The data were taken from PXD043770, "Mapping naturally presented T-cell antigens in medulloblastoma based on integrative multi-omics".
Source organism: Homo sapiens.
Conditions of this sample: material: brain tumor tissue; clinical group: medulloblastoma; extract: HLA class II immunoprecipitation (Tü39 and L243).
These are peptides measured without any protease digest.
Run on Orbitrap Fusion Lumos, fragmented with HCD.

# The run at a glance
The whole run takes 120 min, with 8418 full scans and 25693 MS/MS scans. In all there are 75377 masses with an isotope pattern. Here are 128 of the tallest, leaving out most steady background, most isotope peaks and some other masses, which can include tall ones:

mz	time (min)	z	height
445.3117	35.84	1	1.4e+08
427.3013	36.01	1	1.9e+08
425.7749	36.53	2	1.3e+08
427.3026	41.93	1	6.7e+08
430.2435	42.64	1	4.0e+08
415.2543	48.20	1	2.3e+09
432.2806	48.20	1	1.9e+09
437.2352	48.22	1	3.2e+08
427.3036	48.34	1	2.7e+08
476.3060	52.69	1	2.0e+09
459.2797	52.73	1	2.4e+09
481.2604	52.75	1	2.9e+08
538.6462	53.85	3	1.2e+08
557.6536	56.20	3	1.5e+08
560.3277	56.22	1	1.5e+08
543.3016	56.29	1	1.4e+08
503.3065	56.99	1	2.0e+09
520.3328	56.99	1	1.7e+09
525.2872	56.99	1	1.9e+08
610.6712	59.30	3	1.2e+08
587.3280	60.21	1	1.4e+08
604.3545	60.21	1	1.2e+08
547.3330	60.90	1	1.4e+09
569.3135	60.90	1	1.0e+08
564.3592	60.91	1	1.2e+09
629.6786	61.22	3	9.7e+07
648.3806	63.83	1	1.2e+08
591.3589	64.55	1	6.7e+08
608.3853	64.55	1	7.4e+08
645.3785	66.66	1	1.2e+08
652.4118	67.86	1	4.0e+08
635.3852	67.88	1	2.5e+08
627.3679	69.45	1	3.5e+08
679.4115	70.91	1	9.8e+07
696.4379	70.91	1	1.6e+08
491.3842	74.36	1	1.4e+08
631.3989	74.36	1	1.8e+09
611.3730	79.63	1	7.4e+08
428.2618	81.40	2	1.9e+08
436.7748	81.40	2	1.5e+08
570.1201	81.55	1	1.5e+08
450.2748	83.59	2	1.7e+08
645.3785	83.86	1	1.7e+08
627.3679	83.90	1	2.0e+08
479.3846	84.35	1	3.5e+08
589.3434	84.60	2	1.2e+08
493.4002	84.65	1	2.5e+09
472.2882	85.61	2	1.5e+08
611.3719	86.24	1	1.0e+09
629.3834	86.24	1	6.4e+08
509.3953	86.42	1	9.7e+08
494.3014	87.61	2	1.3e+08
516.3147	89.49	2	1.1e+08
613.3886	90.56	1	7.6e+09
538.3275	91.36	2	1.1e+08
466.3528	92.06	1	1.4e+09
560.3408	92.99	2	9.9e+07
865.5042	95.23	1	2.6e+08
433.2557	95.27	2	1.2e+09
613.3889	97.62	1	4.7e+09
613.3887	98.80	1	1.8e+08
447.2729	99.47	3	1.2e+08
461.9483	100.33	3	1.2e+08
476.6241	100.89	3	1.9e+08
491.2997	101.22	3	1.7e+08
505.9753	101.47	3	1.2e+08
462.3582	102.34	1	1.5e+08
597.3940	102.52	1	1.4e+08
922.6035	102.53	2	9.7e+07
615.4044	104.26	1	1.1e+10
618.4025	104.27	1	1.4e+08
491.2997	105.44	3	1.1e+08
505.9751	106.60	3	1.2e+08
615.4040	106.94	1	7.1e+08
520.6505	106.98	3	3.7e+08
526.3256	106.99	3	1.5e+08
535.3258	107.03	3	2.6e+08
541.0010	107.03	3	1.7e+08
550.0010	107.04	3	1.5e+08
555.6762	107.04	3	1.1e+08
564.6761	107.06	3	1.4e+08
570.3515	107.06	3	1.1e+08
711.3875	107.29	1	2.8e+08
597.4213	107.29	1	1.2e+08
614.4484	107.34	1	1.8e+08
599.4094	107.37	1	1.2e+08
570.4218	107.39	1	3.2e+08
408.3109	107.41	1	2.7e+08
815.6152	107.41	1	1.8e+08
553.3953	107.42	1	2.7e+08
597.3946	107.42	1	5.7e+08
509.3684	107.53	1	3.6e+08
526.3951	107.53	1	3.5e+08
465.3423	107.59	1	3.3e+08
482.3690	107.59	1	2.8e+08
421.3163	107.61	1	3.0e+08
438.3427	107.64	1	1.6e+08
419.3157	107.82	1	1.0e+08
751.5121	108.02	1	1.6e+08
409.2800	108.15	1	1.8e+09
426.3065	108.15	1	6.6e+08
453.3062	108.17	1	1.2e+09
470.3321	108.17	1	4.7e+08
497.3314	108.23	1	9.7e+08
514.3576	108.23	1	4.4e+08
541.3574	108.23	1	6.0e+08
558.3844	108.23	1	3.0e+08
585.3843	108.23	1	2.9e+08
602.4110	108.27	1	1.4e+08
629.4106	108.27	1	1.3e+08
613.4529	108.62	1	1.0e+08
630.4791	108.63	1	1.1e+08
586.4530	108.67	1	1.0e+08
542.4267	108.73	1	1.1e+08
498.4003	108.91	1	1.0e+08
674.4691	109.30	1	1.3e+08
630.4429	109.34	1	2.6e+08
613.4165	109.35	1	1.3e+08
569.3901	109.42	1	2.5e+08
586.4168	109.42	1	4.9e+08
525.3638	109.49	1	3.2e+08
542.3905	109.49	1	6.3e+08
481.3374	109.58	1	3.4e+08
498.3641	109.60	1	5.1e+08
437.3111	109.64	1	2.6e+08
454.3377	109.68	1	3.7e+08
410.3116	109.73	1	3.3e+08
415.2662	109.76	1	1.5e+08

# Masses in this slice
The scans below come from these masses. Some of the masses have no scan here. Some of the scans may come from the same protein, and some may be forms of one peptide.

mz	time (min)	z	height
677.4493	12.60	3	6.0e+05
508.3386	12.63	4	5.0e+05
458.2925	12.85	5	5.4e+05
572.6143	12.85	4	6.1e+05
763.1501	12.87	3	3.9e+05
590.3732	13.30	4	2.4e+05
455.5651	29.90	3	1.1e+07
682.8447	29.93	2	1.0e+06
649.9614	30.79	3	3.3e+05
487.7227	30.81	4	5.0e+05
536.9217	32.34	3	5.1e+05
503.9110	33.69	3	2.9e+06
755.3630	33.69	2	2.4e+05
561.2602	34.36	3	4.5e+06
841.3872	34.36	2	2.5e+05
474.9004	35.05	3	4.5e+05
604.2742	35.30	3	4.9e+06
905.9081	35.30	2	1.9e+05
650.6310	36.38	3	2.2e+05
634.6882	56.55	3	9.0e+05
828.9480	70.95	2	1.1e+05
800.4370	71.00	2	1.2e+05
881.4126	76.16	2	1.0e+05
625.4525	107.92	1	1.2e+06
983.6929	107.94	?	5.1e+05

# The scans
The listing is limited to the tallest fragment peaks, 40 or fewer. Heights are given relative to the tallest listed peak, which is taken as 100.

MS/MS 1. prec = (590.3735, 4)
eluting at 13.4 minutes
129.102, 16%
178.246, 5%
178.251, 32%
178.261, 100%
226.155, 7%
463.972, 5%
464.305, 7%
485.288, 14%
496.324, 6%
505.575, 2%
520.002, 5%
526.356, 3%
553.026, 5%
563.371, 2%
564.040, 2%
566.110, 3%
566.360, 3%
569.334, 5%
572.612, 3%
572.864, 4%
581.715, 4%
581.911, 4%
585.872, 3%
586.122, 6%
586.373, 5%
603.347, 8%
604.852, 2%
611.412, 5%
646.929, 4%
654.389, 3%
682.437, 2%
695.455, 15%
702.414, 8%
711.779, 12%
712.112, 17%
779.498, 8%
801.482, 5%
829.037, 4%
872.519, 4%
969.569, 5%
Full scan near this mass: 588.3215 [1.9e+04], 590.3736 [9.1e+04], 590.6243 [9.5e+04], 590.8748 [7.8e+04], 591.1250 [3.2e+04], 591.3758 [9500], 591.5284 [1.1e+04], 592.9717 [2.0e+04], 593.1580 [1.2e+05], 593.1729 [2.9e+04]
What each peak is:
y5 603.347
y6 702.414
y7 801.482
y8 872.519
y9 969.569
y9^2 485.288
y11^2 569.334
y12^2 604.852
y13^2 654.389
y21^3 711.779
y22^4 566.110
b2 226.155
b10^2 526.356
b12^2 611.412
b14^2 695.455
b14^3 463.972
b15^3 496.324
b16^2 779.498
b16^3 520.002
b17^2 829.037
b17^3 553.026
parent-18^4 585.872
parent-17^4 586.122
b14^3+i 464.305
y22^4+i 566.360
parent-17^4+i 586.373
y21^3+i 712.112
Proposed peptide: PKGKKAKGKKVAPAPAVVKKQEA
ID confidence: 90%
Source protein: Large ribosomal subunit protein eL8 (RPL7A, P62424)

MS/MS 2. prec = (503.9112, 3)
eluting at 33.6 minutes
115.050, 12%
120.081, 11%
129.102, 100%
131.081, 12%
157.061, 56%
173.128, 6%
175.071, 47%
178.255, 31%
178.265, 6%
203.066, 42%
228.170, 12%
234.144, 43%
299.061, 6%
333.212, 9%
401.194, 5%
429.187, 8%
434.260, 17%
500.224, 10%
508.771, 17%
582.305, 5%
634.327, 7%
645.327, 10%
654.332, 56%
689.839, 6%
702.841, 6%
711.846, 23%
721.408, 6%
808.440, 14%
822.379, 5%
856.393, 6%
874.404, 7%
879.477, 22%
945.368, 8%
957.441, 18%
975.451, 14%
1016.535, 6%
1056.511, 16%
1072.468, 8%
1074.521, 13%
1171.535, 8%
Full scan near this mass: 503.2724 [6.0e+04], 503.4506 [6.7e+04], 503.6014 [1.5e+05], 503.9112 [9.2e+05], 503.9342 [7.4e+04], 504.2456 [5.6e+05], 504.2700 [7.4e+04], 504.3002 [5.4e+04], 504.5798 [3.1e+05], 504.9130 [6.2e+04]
What each peak is:
y2 234.144
y3 333.212
y4 434.260
y7 721.408
y8 808.440
y9 879.477
y10 1016.535
y10^2 508.771
y11^2 582.305
y13^2 654.332
y14^2 711.846
b2 203.066
b14^2 702.841
y13-18^2 645.327
b10-18 945.368
a2 175.071
internal VK 228.170
internal GSFH 429.187
imm(F) 120.081
Proposed peptide: SDGSFHASSSLTVKS
ID confidence: 99%
Source protein: IgG receptor FcRn large subunit p51 (FCGRT, P55899)

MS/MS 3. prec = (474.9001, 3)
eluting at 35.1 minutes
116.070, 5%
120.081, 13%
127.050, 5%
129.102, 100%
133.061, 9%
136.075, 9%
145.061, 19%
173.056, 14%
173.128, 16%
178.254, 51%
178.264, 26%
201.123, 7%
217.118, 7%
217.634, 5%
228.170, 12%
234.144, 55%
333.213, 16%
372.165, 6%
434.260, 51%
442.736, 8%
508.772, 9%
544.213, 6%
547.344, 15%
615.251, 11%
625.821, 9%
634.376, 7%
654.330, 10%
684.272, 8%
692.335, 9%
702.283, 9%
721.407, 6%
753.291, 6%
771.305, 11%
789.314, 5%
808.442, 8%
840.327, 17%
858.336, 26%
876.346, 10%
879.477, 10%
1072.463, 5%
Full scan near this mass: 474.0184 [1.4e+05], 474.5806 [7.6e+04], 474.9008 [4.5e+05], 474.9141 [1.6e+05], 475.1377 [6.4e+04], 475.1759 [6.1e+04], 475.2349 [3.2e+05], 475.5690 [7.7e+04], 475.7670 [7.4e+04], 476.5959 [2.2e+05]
Against scan 2, this peptide measures about 87.03 Da lighter. The peaks in common include that scan's y2, y3, y4, y7, y8, y9, y10^2 and y13^2.
What each peak is:
y2 234.144
y3 333.213
y4 434.260
y4^2 217.634
y5 547.344
y6 634.376
y7 721.407
y8 808.442
y9 879.477
y10^2 508.772
y12^2 625.821
y13^2 654.330
b2 173.056
b5 544.213
b6 615.251
b7 702.283
b8 789.314
b9 876.346
y2-17 217.118
b7-18 684.272
b8-18 771.305
b9-18 858.336
b11-18 1072.463
a2 145.061
internal SL-28 173.128
internal SL 201.123
internal VK 228.170
internal SFH 372.165
imm(F) 120.081
Proposed peptide: DGSFHASSSLTVKS
ID confidence: 99%
Source protein: IgG receptor FcRn large subunit p51 (FCGRT, P55899)

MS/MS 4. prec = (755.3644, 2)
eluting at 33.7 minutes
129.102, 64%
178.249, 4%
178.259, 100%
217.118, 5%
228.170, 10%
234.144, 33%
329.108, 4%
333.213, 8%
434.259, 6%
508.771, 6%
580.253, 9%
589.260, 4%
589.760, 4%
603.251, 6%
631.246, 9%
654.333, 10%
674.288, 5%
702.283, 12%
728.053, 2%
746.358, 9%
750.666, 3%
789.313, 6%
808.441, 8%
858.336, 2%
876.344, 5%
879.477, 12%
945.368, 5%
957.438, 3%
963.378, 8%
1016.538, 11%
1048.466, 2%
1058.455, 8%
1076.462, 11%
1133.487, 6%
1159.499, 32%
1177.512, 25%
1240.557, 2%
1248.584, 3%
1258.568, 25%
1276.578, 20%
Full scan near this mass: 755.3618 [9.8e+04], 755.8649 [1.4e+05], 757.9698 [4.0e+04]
The same neutral mass as scan 2, at another charge and at about the same time. Shared peaks include scan 2's y2, y3, y4, y8, y9, y10, y10^2 and y13^2.
What each peak is:
y2 234.144
y3 333.213
y4 434.259
y8 808.441
y9 879.477
y10 1016.538
y10^2 508.771
y13^2 654.333
b6 631.246
b7 702.283
b8 789.313
b9 876.344
b10 963.378
b11 1076.462
b12 1177.512
b12^2 589.260
b13 1276.578
y2-17 217.118
b4-18 329.108
b9-18 858.336
b10-18 945.368
b11-18 1058.455
b12-18 1159.499
b12-18^2 580.253
b13-18 1258.568
a6 603.251
a7 674.288
a11 1048.466
a13 1248.584
parent-18^2 746.358
internal VK 228.170
b12^2+i 589.760
Proposed peptide: SDGSFHASSSLTVKS
ID confidence: 99%
Source protein: IgG receptor FcRn large subunit p51 (FCGRT, P55899)

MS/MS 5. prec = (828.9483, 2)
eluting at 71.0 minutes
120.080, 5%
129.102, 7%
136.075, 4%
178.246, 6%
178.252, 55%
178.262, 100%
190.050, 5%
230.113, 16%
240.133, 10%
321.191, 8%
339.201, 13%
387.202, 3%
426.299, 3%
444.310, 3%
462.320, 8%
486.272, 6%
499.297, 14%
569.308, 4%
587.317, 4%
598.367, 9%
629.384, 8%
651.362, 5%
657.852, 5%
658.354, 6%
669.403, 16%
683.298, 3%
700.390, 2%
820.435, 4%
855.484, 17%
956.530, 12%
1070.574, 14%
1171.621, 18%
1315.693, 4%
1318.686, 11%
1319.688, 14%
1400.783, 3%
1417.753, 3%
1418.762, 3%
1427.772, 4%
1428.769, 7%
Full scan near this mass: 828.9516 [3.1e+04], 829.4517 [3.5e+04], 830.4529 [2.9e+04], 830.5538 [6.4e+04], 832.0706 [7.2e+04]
What each peak is:
y3 230.113
y5 499.297
y6 598.367
y7 669.403
y8 855.484
y9 956.530
y10 1070.574
y11 1171.621
y12 1318.686
y13 1417.753
b2 240.133
b3 339.201
b4 486.272
b5 587.317
b11^2 657.852
b12 1427.772
b3-18 321.191
b5-18 569.308
parent-17^2 820.435
imm(F) 120.080
b11^2+i 658.354
y12+i 1319.688
y13+i 1418.762
b12+i 1428.769
Proposed peptide: [Gln->pyro-Glu]-QKVFTNTWAVRIPGG
ID confidence: 99%
Source protein: Furin (FURIN, P09958)

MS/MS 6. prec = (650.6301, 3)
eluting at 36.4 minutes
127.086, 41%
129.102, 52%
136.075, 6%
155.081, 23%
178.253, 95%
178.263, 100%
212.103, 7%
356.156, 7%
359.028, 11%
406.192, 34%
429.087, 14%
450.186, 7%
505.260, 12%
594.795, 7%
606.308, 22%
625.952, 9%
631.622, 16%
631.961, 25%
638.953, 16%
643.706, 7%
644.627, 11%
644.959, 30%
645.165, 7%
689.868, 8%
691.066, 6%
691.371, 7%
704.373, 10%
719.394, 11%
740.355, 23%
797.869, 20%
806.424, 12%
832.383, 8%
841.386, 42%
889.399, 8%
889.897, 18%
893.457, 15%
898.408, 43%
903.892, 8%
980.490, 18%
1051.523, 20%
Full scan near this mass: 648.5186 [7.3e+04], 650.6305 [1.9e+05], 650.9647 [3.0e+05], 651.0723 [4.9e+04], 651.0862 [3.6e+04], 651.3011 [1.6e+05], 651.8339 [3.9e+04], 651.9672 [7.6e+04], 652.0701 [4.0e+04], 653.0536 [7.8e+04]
What each peak is:
y4 406.192
y5 505.260
y6 606.308
y7 719.394
y8 806.424
y9 893.457
y10 980.490
y11 1051.523
y12^2 594.795
y15^2 740.355
y16^2 797.869
y17^2 841.386
y18^2 898.408
y19^3 631.622
b2 155.081
b4 356.156
b9^2 450.186
y17-18^2 832.383
y18-18^2 889.399
y18-17^2 889.897
a2 127.086
parent-18^3 644.627
parent-17^3 644.959
internal PN 212.103
y19^3+i 631.961
Proposed peptide: GPNSDGSFHASSSLTVKSGD
ID confidence: 99%
Source protein: IgG receptor FcRn large subunit p51 (FCGRT, P55899)

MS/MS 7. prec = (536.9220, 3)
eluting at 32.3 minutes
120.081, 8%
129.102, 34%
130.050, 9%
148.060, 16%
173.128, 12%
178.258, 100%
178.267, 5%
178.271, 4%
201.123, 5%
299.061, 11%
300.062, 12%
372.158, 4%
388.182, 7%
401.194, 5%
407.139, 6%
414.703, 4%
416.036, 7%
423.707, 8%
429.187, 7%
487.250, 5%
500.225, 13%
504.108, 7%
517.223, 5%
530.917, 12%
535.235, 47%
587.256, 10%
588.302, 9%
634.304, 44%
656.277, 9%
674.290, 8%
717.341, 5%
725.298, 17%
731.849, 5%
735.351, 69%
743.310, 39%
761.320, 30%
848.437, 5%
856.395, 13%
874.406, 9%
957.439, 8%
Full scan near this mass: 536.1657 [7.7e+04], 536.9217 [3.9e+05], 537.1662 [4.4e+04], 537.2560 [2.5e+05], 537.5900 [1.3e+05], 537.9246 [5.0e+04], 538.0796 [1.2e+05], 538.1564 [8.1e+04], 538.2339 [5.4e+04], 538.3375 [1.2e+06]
What each peak is:
y1 148.060
y4 407.139
y5 535.235
y6 634.304
y7 735.351
y8 848.437
b4 429.187
b5 500.225
b6 587.256
b7 674.290
b8 761.320
b9 874.406
y1-18 130.050
y5-18 517.223
y7-18 717.341
b7-18 656.277
b8-18 743.310
b8-18^2 372.158
b9-18 856.395
b10-18 957.439
a4 401.194
parent-18^3 530.917
internal SL-28 173.128
internal SL 201.123
internal KSGD 388.182
imm(F) 120.081
Proposed peptide: GSFHASSSLTVKSGDE
ID confidence: 99%
Source protein: IgG receptor FcRn large subunit p51 (FCGRT, P55899)

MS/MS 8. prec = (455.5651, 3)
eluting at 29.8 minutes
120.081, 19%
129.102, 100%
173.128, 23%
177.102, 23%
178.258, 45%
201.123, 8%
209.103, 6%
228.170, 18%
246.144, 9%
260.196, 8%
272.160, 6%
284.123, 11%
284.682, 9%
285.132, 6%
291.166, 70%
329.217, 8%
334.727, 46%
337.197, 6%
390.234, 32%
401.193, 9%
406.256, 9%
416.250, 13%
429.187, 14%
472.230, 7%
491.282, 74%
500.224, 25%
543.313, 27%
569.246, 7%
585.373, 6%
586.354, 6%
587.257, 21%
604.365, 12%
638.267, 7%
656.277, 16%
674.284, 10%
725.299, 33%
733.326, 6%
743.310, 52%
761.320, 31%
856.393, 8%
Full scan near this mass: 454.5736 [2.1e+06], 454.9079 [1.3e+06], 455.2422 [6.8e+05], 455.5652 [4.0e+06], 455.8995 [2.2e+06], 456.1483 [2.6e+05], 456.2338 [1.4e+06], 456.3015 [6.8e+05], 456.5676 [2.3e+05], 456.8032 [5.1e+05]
Compared with scan 7, the neutral mass is about 244.07 Da lighter. Shared peaks include that scan's b4, b5, b6, b7 and b8. Shifted by that mass: that scan's y5 to 291.166 (y3 here), y6 to 390.234 (y4 here), y7 to 491.282 (y5 here), y8 to 604.365 (y6 here).
What each peak is:
y3 291.166
y4 390.234
y5 491.282
y5^2 246.144
y6 604.365
b4 429.187
b5 500.224
b6 587.257
b7 674.284
b8 761.320
y6-18 586.354
y7-18^2 337.197
b6-18 569.246
b7-18 656.277
b8-18 743.310
b9-18 856.393
a4 401.193
a5 472.230
a8 733.326
internal SL-28 173.128
internal SL 201.123
internal HA 209.103
internal VK 228.170
internal FH 285.132
internal TVK 329.217
internal TVKS 416.250
imm(F) 120.081
Proposed peptide: GSFHASSSLTVKSG
ID confidence: 99%
Source protein: IgG receptor FcRn large subunit p51 (FCGRT, P55899)

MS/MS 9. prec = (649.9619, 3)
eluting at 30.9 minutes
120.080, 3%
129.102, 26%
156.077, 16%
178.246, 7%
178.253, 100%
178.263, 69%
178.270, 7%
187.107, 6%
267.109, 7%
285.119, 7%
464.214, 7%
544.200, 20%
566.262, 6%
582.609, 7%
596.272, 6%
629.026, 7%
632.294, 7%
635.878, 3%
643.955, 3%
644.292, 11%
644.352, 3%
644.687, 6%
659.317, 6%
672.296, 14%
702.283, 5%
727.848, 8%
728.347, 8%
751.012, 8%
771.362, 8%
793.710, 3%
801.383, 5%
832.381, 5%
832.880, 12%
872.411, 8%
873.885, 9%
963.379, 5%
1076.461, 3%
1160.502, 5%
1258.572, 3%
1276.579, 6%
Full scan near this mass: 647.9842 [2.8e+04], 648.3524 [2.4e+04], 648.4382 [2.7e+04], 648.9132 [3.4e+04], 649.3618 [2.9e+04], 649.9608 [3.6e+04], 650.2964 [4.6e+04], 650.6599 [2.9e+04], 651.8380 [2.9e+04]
Compared with scan 4, the neutral mass is about 438.15 Da heavier. The peaks in common include scan 4's b7, b10, b11 and b13. Moved by the same mass, divided by the ion's charge: scan 4's y2 to 672.296 (y6 here), y3 to 771.362 (y7 here), y4 to 872.411 (y8 here), y10^2 to 727.848 (y14^2 here).
What each peak is:
y1 156.077
y2 285.119
y5 544.200
y6 672.296
y7 771.362
y8 872.411
y13^2 659.317
y14^2 727.848
y15^2 801.383
y17^3 582.609
b7 702.283
b10 963.379
b11 1076.461
b13 1276.579
b17^2 832.381
y2-18 267.109
b13-18 1258.572
parent-18^3 643.955
imm(F) 120.080
y14^2+i 728.347
Proposed peptide: SDGSFHASSSLTVKSGDEH
ID confidence: 99%
Source protein: IgG receptor FcRn large subunit p51 (FCGRT, P55899)

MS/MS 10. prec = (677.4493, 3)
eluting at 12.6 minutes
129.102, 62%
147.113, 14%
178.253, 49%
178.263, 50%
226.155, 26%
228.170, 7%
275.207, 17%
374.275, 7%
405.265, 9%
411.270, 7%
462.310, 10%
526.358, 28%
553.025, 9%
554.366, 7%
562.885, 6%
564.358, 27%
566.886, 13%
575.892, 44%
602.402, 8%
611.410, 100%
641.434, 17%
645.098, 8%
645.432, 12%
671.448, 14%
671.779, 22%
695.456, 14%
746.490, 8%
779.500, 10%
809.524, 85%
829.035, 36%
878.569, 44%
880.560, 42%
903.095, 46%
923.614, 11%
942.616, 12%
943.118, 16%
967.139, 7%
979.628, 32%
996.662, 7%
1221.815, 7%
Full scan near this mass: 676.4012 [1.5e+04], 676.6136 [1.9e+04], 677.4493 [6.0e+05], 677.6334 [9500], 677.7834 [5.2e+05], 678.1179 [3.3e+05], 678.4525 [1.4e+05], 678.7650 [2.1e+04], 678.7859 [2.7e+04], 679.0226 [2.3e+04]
Compared with scan 1, this peptide measures about 328.14 Da lighter. The peaks in common include that scan's b2, b10^2, b12^2, b14^2, b16^2 and b17^2. Moved by the same mass, divided by the ion's charge: scan 1's y5 to 275.207 (y2 here), y6 to 374.275 (y3 here), y9 to 641.434 (y6 here), y11^2 to 405.265 (y8^2 here).
What each peak is:
y1 147.113
y2 275.207
y3 374.275
y6 641.434
y8 809.524
y8^2 405.265
y9 880.560
y10 979.628
y11^2 554.366
y15^2 746.490
y18^2 903.095
y19^2 967.139
y19^3 645.098
b2 226.155
b4 411.270
b9 923.614
b9^2 462.310
b10^2 526.358
b11^2 575.892
b12 1221.815
b12^2 611.410
b14^2 695.456
b16^2 779.500
b17^2 829.035
b18^2 878.569
b19^2 942.616
y1-18 129.102
b11-18^2 566.886
b12-18^2 602.402
parent-18^3 671.448
parent-17^3 671.779
internal KV 228.170
y19^3+i 645.432
b19^2+i 943.118
Proposed peptide: PKGKKAKGKKVAPAPAVVKK
ID confidence: 99%
Source protein: Large ribosomal subunit protein eL8 (RPL7A, P62424)

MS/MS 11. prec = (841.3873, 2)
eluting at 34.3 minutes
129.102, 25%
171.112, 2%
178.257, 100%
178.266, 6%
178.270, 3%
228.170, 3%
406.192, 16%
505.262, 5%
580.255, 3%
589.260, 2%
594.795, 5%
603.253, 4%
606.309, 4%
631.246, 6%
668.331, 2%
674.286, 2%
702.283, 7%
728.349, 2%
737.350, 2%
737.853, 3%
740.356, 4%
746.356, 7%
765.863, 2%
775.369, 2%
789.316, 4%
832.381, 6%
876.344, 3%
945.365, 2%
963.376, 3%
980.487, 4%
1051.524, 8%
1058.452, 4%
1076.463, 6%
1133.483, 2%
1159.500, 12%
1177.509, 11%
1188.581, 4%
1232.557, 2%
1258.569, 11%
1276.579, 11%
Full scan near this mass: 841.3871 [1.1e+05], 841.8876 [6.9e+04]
Relative to scan 4, the neutral mass is about 172.05 Da heavier. Recurring here: scan 4's b7, b8, b9, b10, b11, b12, b12^2 and b13. Moved by the same mass: that scan's y2 to 406.192 (y4 here), y3 to 505.262 (y5 here), y4 to 606.309 (y6 here), y8 to 980.487 (y10 here), y9 to 1051.524 (y11 here).
What each peak is:
y4 406.192
y5 505.262
y6 606.309
y10 980.487
y11 1051.524
y12 1188.581
y12^2 594.795
y13^2 668.331
y15^2 740.356
b6 631.246
b7 702.283
b8 789.316
b9 876.344
b10 963.376
b11 1076.463
b12 1177.509
b12^2 589.260
b13 1276.579
b15^2 746.356
b10-18 945.365
b11-18 1058.452
b12-18 1159.500
b12-18^2 580.255
b13-18 1258.569
b15-18^2 737.350
b16-18^2 765.863
a6 603.253
a7 674.286
parent-18^2 832.381
internal VK 228.170
b15-18^2+i 737.853
Proposed peptide: SDGSFHASSSLTVKSGD
ID confidence: 99%
Source protein: IgG receptor FcRn large subunit p51 (FCGRT, P55899)

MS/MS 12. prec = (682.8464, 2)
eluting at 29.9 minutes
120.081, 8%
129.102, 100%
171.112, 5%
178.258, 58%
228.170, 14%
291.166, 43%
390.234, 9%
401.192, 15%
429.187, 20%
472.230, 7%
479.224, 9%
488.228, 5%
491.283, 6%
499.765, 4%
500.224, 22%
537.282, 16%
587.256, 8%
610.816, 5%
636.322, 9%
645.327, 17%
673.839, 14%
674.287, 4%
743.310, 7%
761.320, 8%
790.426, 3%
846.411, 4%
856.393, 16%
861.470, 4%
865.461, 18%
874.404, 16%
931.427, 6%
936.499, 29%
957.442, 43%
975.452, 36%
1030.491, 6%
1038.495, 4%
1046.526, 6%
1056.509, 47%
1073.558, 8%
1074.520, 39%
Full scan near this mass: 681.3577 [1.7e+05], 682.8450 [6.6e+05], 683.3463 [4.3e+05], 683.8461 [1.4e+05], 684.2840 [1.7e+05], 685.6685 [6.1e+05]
Same neutral mass as scan 8, at another charge and at about the same time. Shared peaks include that scan's b4, b5, b6, b7, b8, y3, y4 and y5.
What each peak is:
y3 291.166
y4 390.234
y5 491.283
y9 865.461
y10 936.499
y11 1073.558
y11^2 537.282
y12^2 610.816
b4 429.187
b5 500.224
b6 587.256
b7 674.287
b8 761.320
b9 874.404
b10 975.452
b10^2 488.228
b11 1074.520
b13^2 645.327
b8-18 743.310
b9-18 856.393
b10-18 957.442
b10-18^2 479.224
b11-18 1056.509
b13-18^2 636.322
a4 401.192
a5 472.230
a9 846.411
a11 1046.526
parent-18^2 673.839
internal VK 228.170
imm(F) 120.081
Proposed peptide: GSFHASSSLTVKSG
ID confidence: 99%
Source protein: IgG receptor FcRn large subunit p51 (FCGRT, P55899)

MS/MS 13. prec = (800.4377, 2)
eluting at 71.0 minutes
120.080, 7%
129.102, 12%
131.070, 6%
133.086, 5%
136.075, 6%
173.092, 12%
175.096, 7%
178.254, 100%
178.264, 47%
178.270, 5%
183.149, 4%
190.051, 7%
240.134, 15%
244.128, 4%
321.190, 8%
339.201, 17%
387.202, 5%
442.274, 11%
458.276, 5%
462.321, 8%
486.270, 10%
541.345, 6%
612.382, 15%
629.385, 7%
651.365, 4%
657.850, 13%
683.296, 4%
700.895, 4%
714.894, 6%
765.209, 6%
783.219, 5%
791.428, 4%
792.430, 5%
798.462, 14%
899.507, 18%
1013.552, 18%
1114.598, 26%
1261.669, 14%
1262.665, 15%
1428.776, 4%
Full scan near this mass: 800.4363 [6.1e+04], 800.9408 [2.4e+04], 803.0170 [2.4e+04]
Against scan 5, the neutral mass is about 57.02 Da lighter. The peaks in common include scan 5's b2, b3, b4 and b11^2. Moved by the same mass: that scan's y3 to 173.092 (y2 here), y5 to 442.274 (y4 here), y6 to 541.345 (y5 here), y7 to 612.382 (y6 here), y8 to 798.462 (y7 here).
What each peak is:
y2 173.092
y4 442.274
y5 541.345
y6 612.382
y7 798.462
y8 899.507
y9 1013.552
y10 1114.598
y11 1261.669
b2 240.134
b3 339.201
b4 486.270
b11^2 657.850
b3-18 321.190
a4 458.276
parent-18^2 791.428
imm(F) 120.080
y11+i 1262.665
Proposed peptide: [Gln->pyro-Glu]-QKVFTNTWAVRIPG
ID confidence: 99%
Source protein: Furin (FURIN, P09958)

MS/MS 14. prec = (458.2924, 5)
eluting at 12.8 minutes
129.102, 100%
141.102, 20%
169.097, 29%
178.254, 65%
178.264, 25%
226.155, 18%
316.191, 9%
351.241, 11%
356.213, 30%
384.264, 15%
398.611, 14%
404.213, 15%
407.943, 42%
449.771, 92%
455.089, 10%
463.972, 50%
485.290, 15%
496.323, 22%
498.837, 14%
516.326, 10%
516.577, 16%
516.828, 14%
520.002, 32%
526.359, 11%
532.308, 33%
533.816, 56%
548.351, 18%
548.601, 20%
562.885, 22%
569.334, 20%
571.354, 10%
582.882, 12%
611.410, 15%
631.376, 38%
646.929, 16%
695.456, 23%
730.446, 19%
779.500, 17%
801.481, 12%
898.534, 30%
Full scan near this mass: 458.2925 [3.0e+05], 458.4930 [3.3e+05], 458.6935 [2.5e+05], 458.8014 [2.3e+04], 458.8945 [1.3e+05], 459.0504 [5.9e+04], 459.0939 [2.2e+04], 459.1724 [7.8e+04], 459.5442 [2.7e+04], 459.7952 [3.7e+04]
Against scan 1, the neutral mass is about 71.04 Da lighter. Shared peaks include scan 1's b2, b10^2, b12^2, b14^2, b14^3, b15^3, b16^2 and b16^3. Shifted by that mass: that scan's y5 to 532.308 (y4 here), y6 to 631.376 (y5 here), y7 to 730.446 (y6 here), y8 to 801.481 (y7 here), y9 to 898.534 (y8 here).
What each peak is:
y3 404.213
y4 532.308
y5 631.376
y5^2 316.191
y6 730.446
y7 801.481
y8 898.534
y8^2 449.771
y9^2 485.290
y10^2 533.816
y10^3 356.213
y11^2 569.334
b2 226.155
b10^2 526.359
b10^3 351.241
b11^3 384.264
b12^2 611.410
b12^3 407.943
b14^2 695.456
b14^3 463.972
b15^3 496.323
b16^2 779.500
b16^3 520.002
internal AP-28 141.102
internal AP 169.097
Proposed peptide: PKGKKAKGKKVAPAPAVVKKQE
ID confidence: 99%
Source protein: Large ribosomal subunit protein eL8 (RPL7A, P62424)

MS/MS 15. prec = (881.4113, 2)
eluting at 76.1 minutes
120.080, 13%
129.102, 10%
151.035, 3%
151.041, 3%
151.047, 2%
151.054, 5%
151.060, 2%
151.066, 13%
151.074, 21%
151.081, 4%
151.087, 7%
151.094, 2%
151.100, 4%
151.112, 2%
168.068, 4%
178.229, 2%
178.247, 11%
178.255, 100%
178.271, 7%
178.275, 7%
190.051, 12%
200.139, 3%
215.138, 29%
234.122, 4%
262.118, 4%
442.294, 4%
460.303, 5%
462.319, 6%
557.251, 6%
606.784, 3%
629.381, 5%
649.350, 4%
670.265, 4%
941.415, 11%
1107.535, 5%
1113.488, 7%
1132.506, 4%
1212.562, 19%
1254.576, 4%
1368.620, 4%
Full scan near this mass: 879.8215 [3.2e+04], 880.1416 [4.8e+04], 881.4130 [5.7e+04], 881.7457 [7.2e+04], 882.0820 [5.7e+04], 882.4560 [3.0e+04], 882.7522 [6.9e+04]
What each peak is:
b2 200.139
b10 1107.535
b11 1254.576
b12 1368.620
imm(F) 120.080
Proposed peptide: AKFALNGEEFM[Oxidation]NFDL
ID confidence: 90%
Source protein: IgG receptor FcRn large subunit p51 (FCGRT, P55899)

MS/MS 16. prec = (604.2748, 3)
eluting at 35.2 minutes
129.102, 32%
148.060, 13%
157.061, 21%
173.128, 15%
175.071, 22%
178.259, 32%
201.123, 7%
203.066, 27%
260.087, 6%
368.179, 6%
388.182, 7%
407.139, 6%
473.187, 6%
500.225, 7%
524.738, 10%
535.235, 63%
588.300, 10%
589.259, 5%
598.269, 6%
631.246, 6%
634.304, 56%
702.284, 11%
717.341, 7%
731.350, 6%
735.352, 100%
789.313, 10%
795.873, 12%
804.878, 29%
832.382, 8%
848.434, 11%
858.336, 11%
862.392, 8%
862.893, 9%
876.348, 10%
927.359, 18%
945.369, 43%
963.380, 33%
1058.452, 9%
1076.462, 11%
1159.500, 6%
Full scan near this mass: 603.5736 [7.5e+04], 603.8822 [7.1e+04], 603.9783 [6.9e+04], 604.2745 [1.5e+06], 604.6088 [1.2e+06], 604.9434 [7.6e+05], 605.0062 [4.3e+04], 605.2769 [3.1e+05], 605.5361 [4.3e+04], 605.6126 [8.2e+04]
Relative to scan 11, this peptide measures about 129.04 Da heavier. Shared peaks include that scan's b6, b7, b8, b9, b10, b11 and b12^2. Moved by the same mass, divided by the ion's charge: scan 11's y4 to 535.235 (y5 here), y5 to 634.304 (y6 here), y6 to 735.352 (y7 here), y15^2 to 804.878 (y16^2 here).
What each peak is:
y1 148.060
y4 407.139
y5 535.235
y6 634.304
y7 735.352
y7^2 368.179
y8 848.434
y16^2 804.878
y17^2 862.392
b2 203.066
b3 260.087
b6 631.246
b7 702.284
b8 789.313
b9 876.348
b10 963.380
b11 1076.462
b12^2 589.259
b17^2 832.382
y7-18 717.341
y16-18^2 795.873
b9-18 858.336
b10-18 945.369
b10-18^2 473.187
b11-18 1058.452
b12-18 1159.500
a2 175.071
parent-18^3 598.269
internal SL-28 173.128
internal SL 201.123
internal KSGD 388.182
y17^2+i 862.893
Proposed peptide: SDGSFHASSSLTVKSGDE
ID confidence: 99%
Source protein: IgG receptor FcRn large subunit p51 (FCGRT, P55899)

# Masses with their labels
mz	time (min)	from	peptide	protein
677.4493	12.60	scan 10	PKGKKAKGKKVAPAPAVVKK	RPL7A
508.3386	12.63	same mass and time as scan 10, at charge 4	PKGKKAKGKKVAPAPAVVKK	RPL7A
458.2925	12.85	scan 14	PKGKKAKGKKVAPAPAVVKKQE	RPL7A
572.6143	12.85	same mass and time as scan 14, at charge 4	PKGKKAKGKKVAPAPAVVKKQE	RPL7A
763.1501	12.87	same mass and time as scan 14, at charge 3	PKGKKAKGKKVAPAPAVVKKQE	RPL7A
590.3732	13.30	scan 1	PKGKKAKGKKVAPAPAVVKKQEA	RPL7A
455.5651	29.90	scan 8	GSFHASSSLTVKSG	FCGRT
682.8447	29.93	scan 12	GSFHASSSLTVKSG	FCGRT
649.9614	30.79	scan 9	SDGSFHASSSLTVKSGDEH	FCGRT
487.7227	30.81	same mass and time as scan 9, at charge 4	SDGSFHASSSLTVKSGDEH	FCGRT
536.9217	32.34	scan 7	GSFHASSSLTVKSGDE	FCGRT
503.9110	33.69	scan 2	SDGSFHASSSLTVKS	FCGRT
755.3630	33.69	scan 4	SDGSFHASSSLTVKS	FCGRT
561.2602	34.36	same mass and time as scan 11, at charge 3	SDGSFHASSSLTVKSGD	FCGRT
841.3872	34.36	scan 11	SDGSFHASSSLTVKSGD	FCGRT
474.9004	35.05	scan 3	DGSFHASSSLTVKS	FCGRT
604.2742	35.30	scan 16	SDGSFHASSSLTVKSGDE	FCGRT
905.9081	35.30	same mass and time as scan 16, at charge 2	SDGSFHASSSLTVKSGDE	FCGRT
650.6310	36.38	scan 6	GPNSDGSFHASSSLTVKSGD	FCGRT
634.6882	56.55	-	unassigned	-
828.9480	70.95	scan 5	[Gln->pyro-Glu]-QKVFTNTWAVRIPGG	FURIN
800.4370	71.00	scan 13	[Gln->pyro-Glu]-QKVFTNTWAVRIPG	FURIN
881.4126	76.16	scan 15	AKFALNGEEFM[Oxidation]NFDL	FCGRT
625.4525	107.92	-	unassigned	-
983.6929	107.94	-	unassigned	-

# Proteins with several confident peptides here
- Scans 1, 10 and 14: 3 peptides of Large ribosomal subunit protein eL8 (RPL7A, P62424). These scans cover residues 2-24 of its 266 residues.
- Scans 2, 3, 4, 6, 7, 8, 9, 11, 12, 15 and 16: 9 peptides of IgG receptor FcRn large subunit p51 (FCGRT, P55899). These scans cover residues 131-145 and 250-271 of its 365 residues.
- Scans 5 and 13: 2 peptides of Furin (FURIN, P09958). These scans cover residues 27-41 of its 794 residues.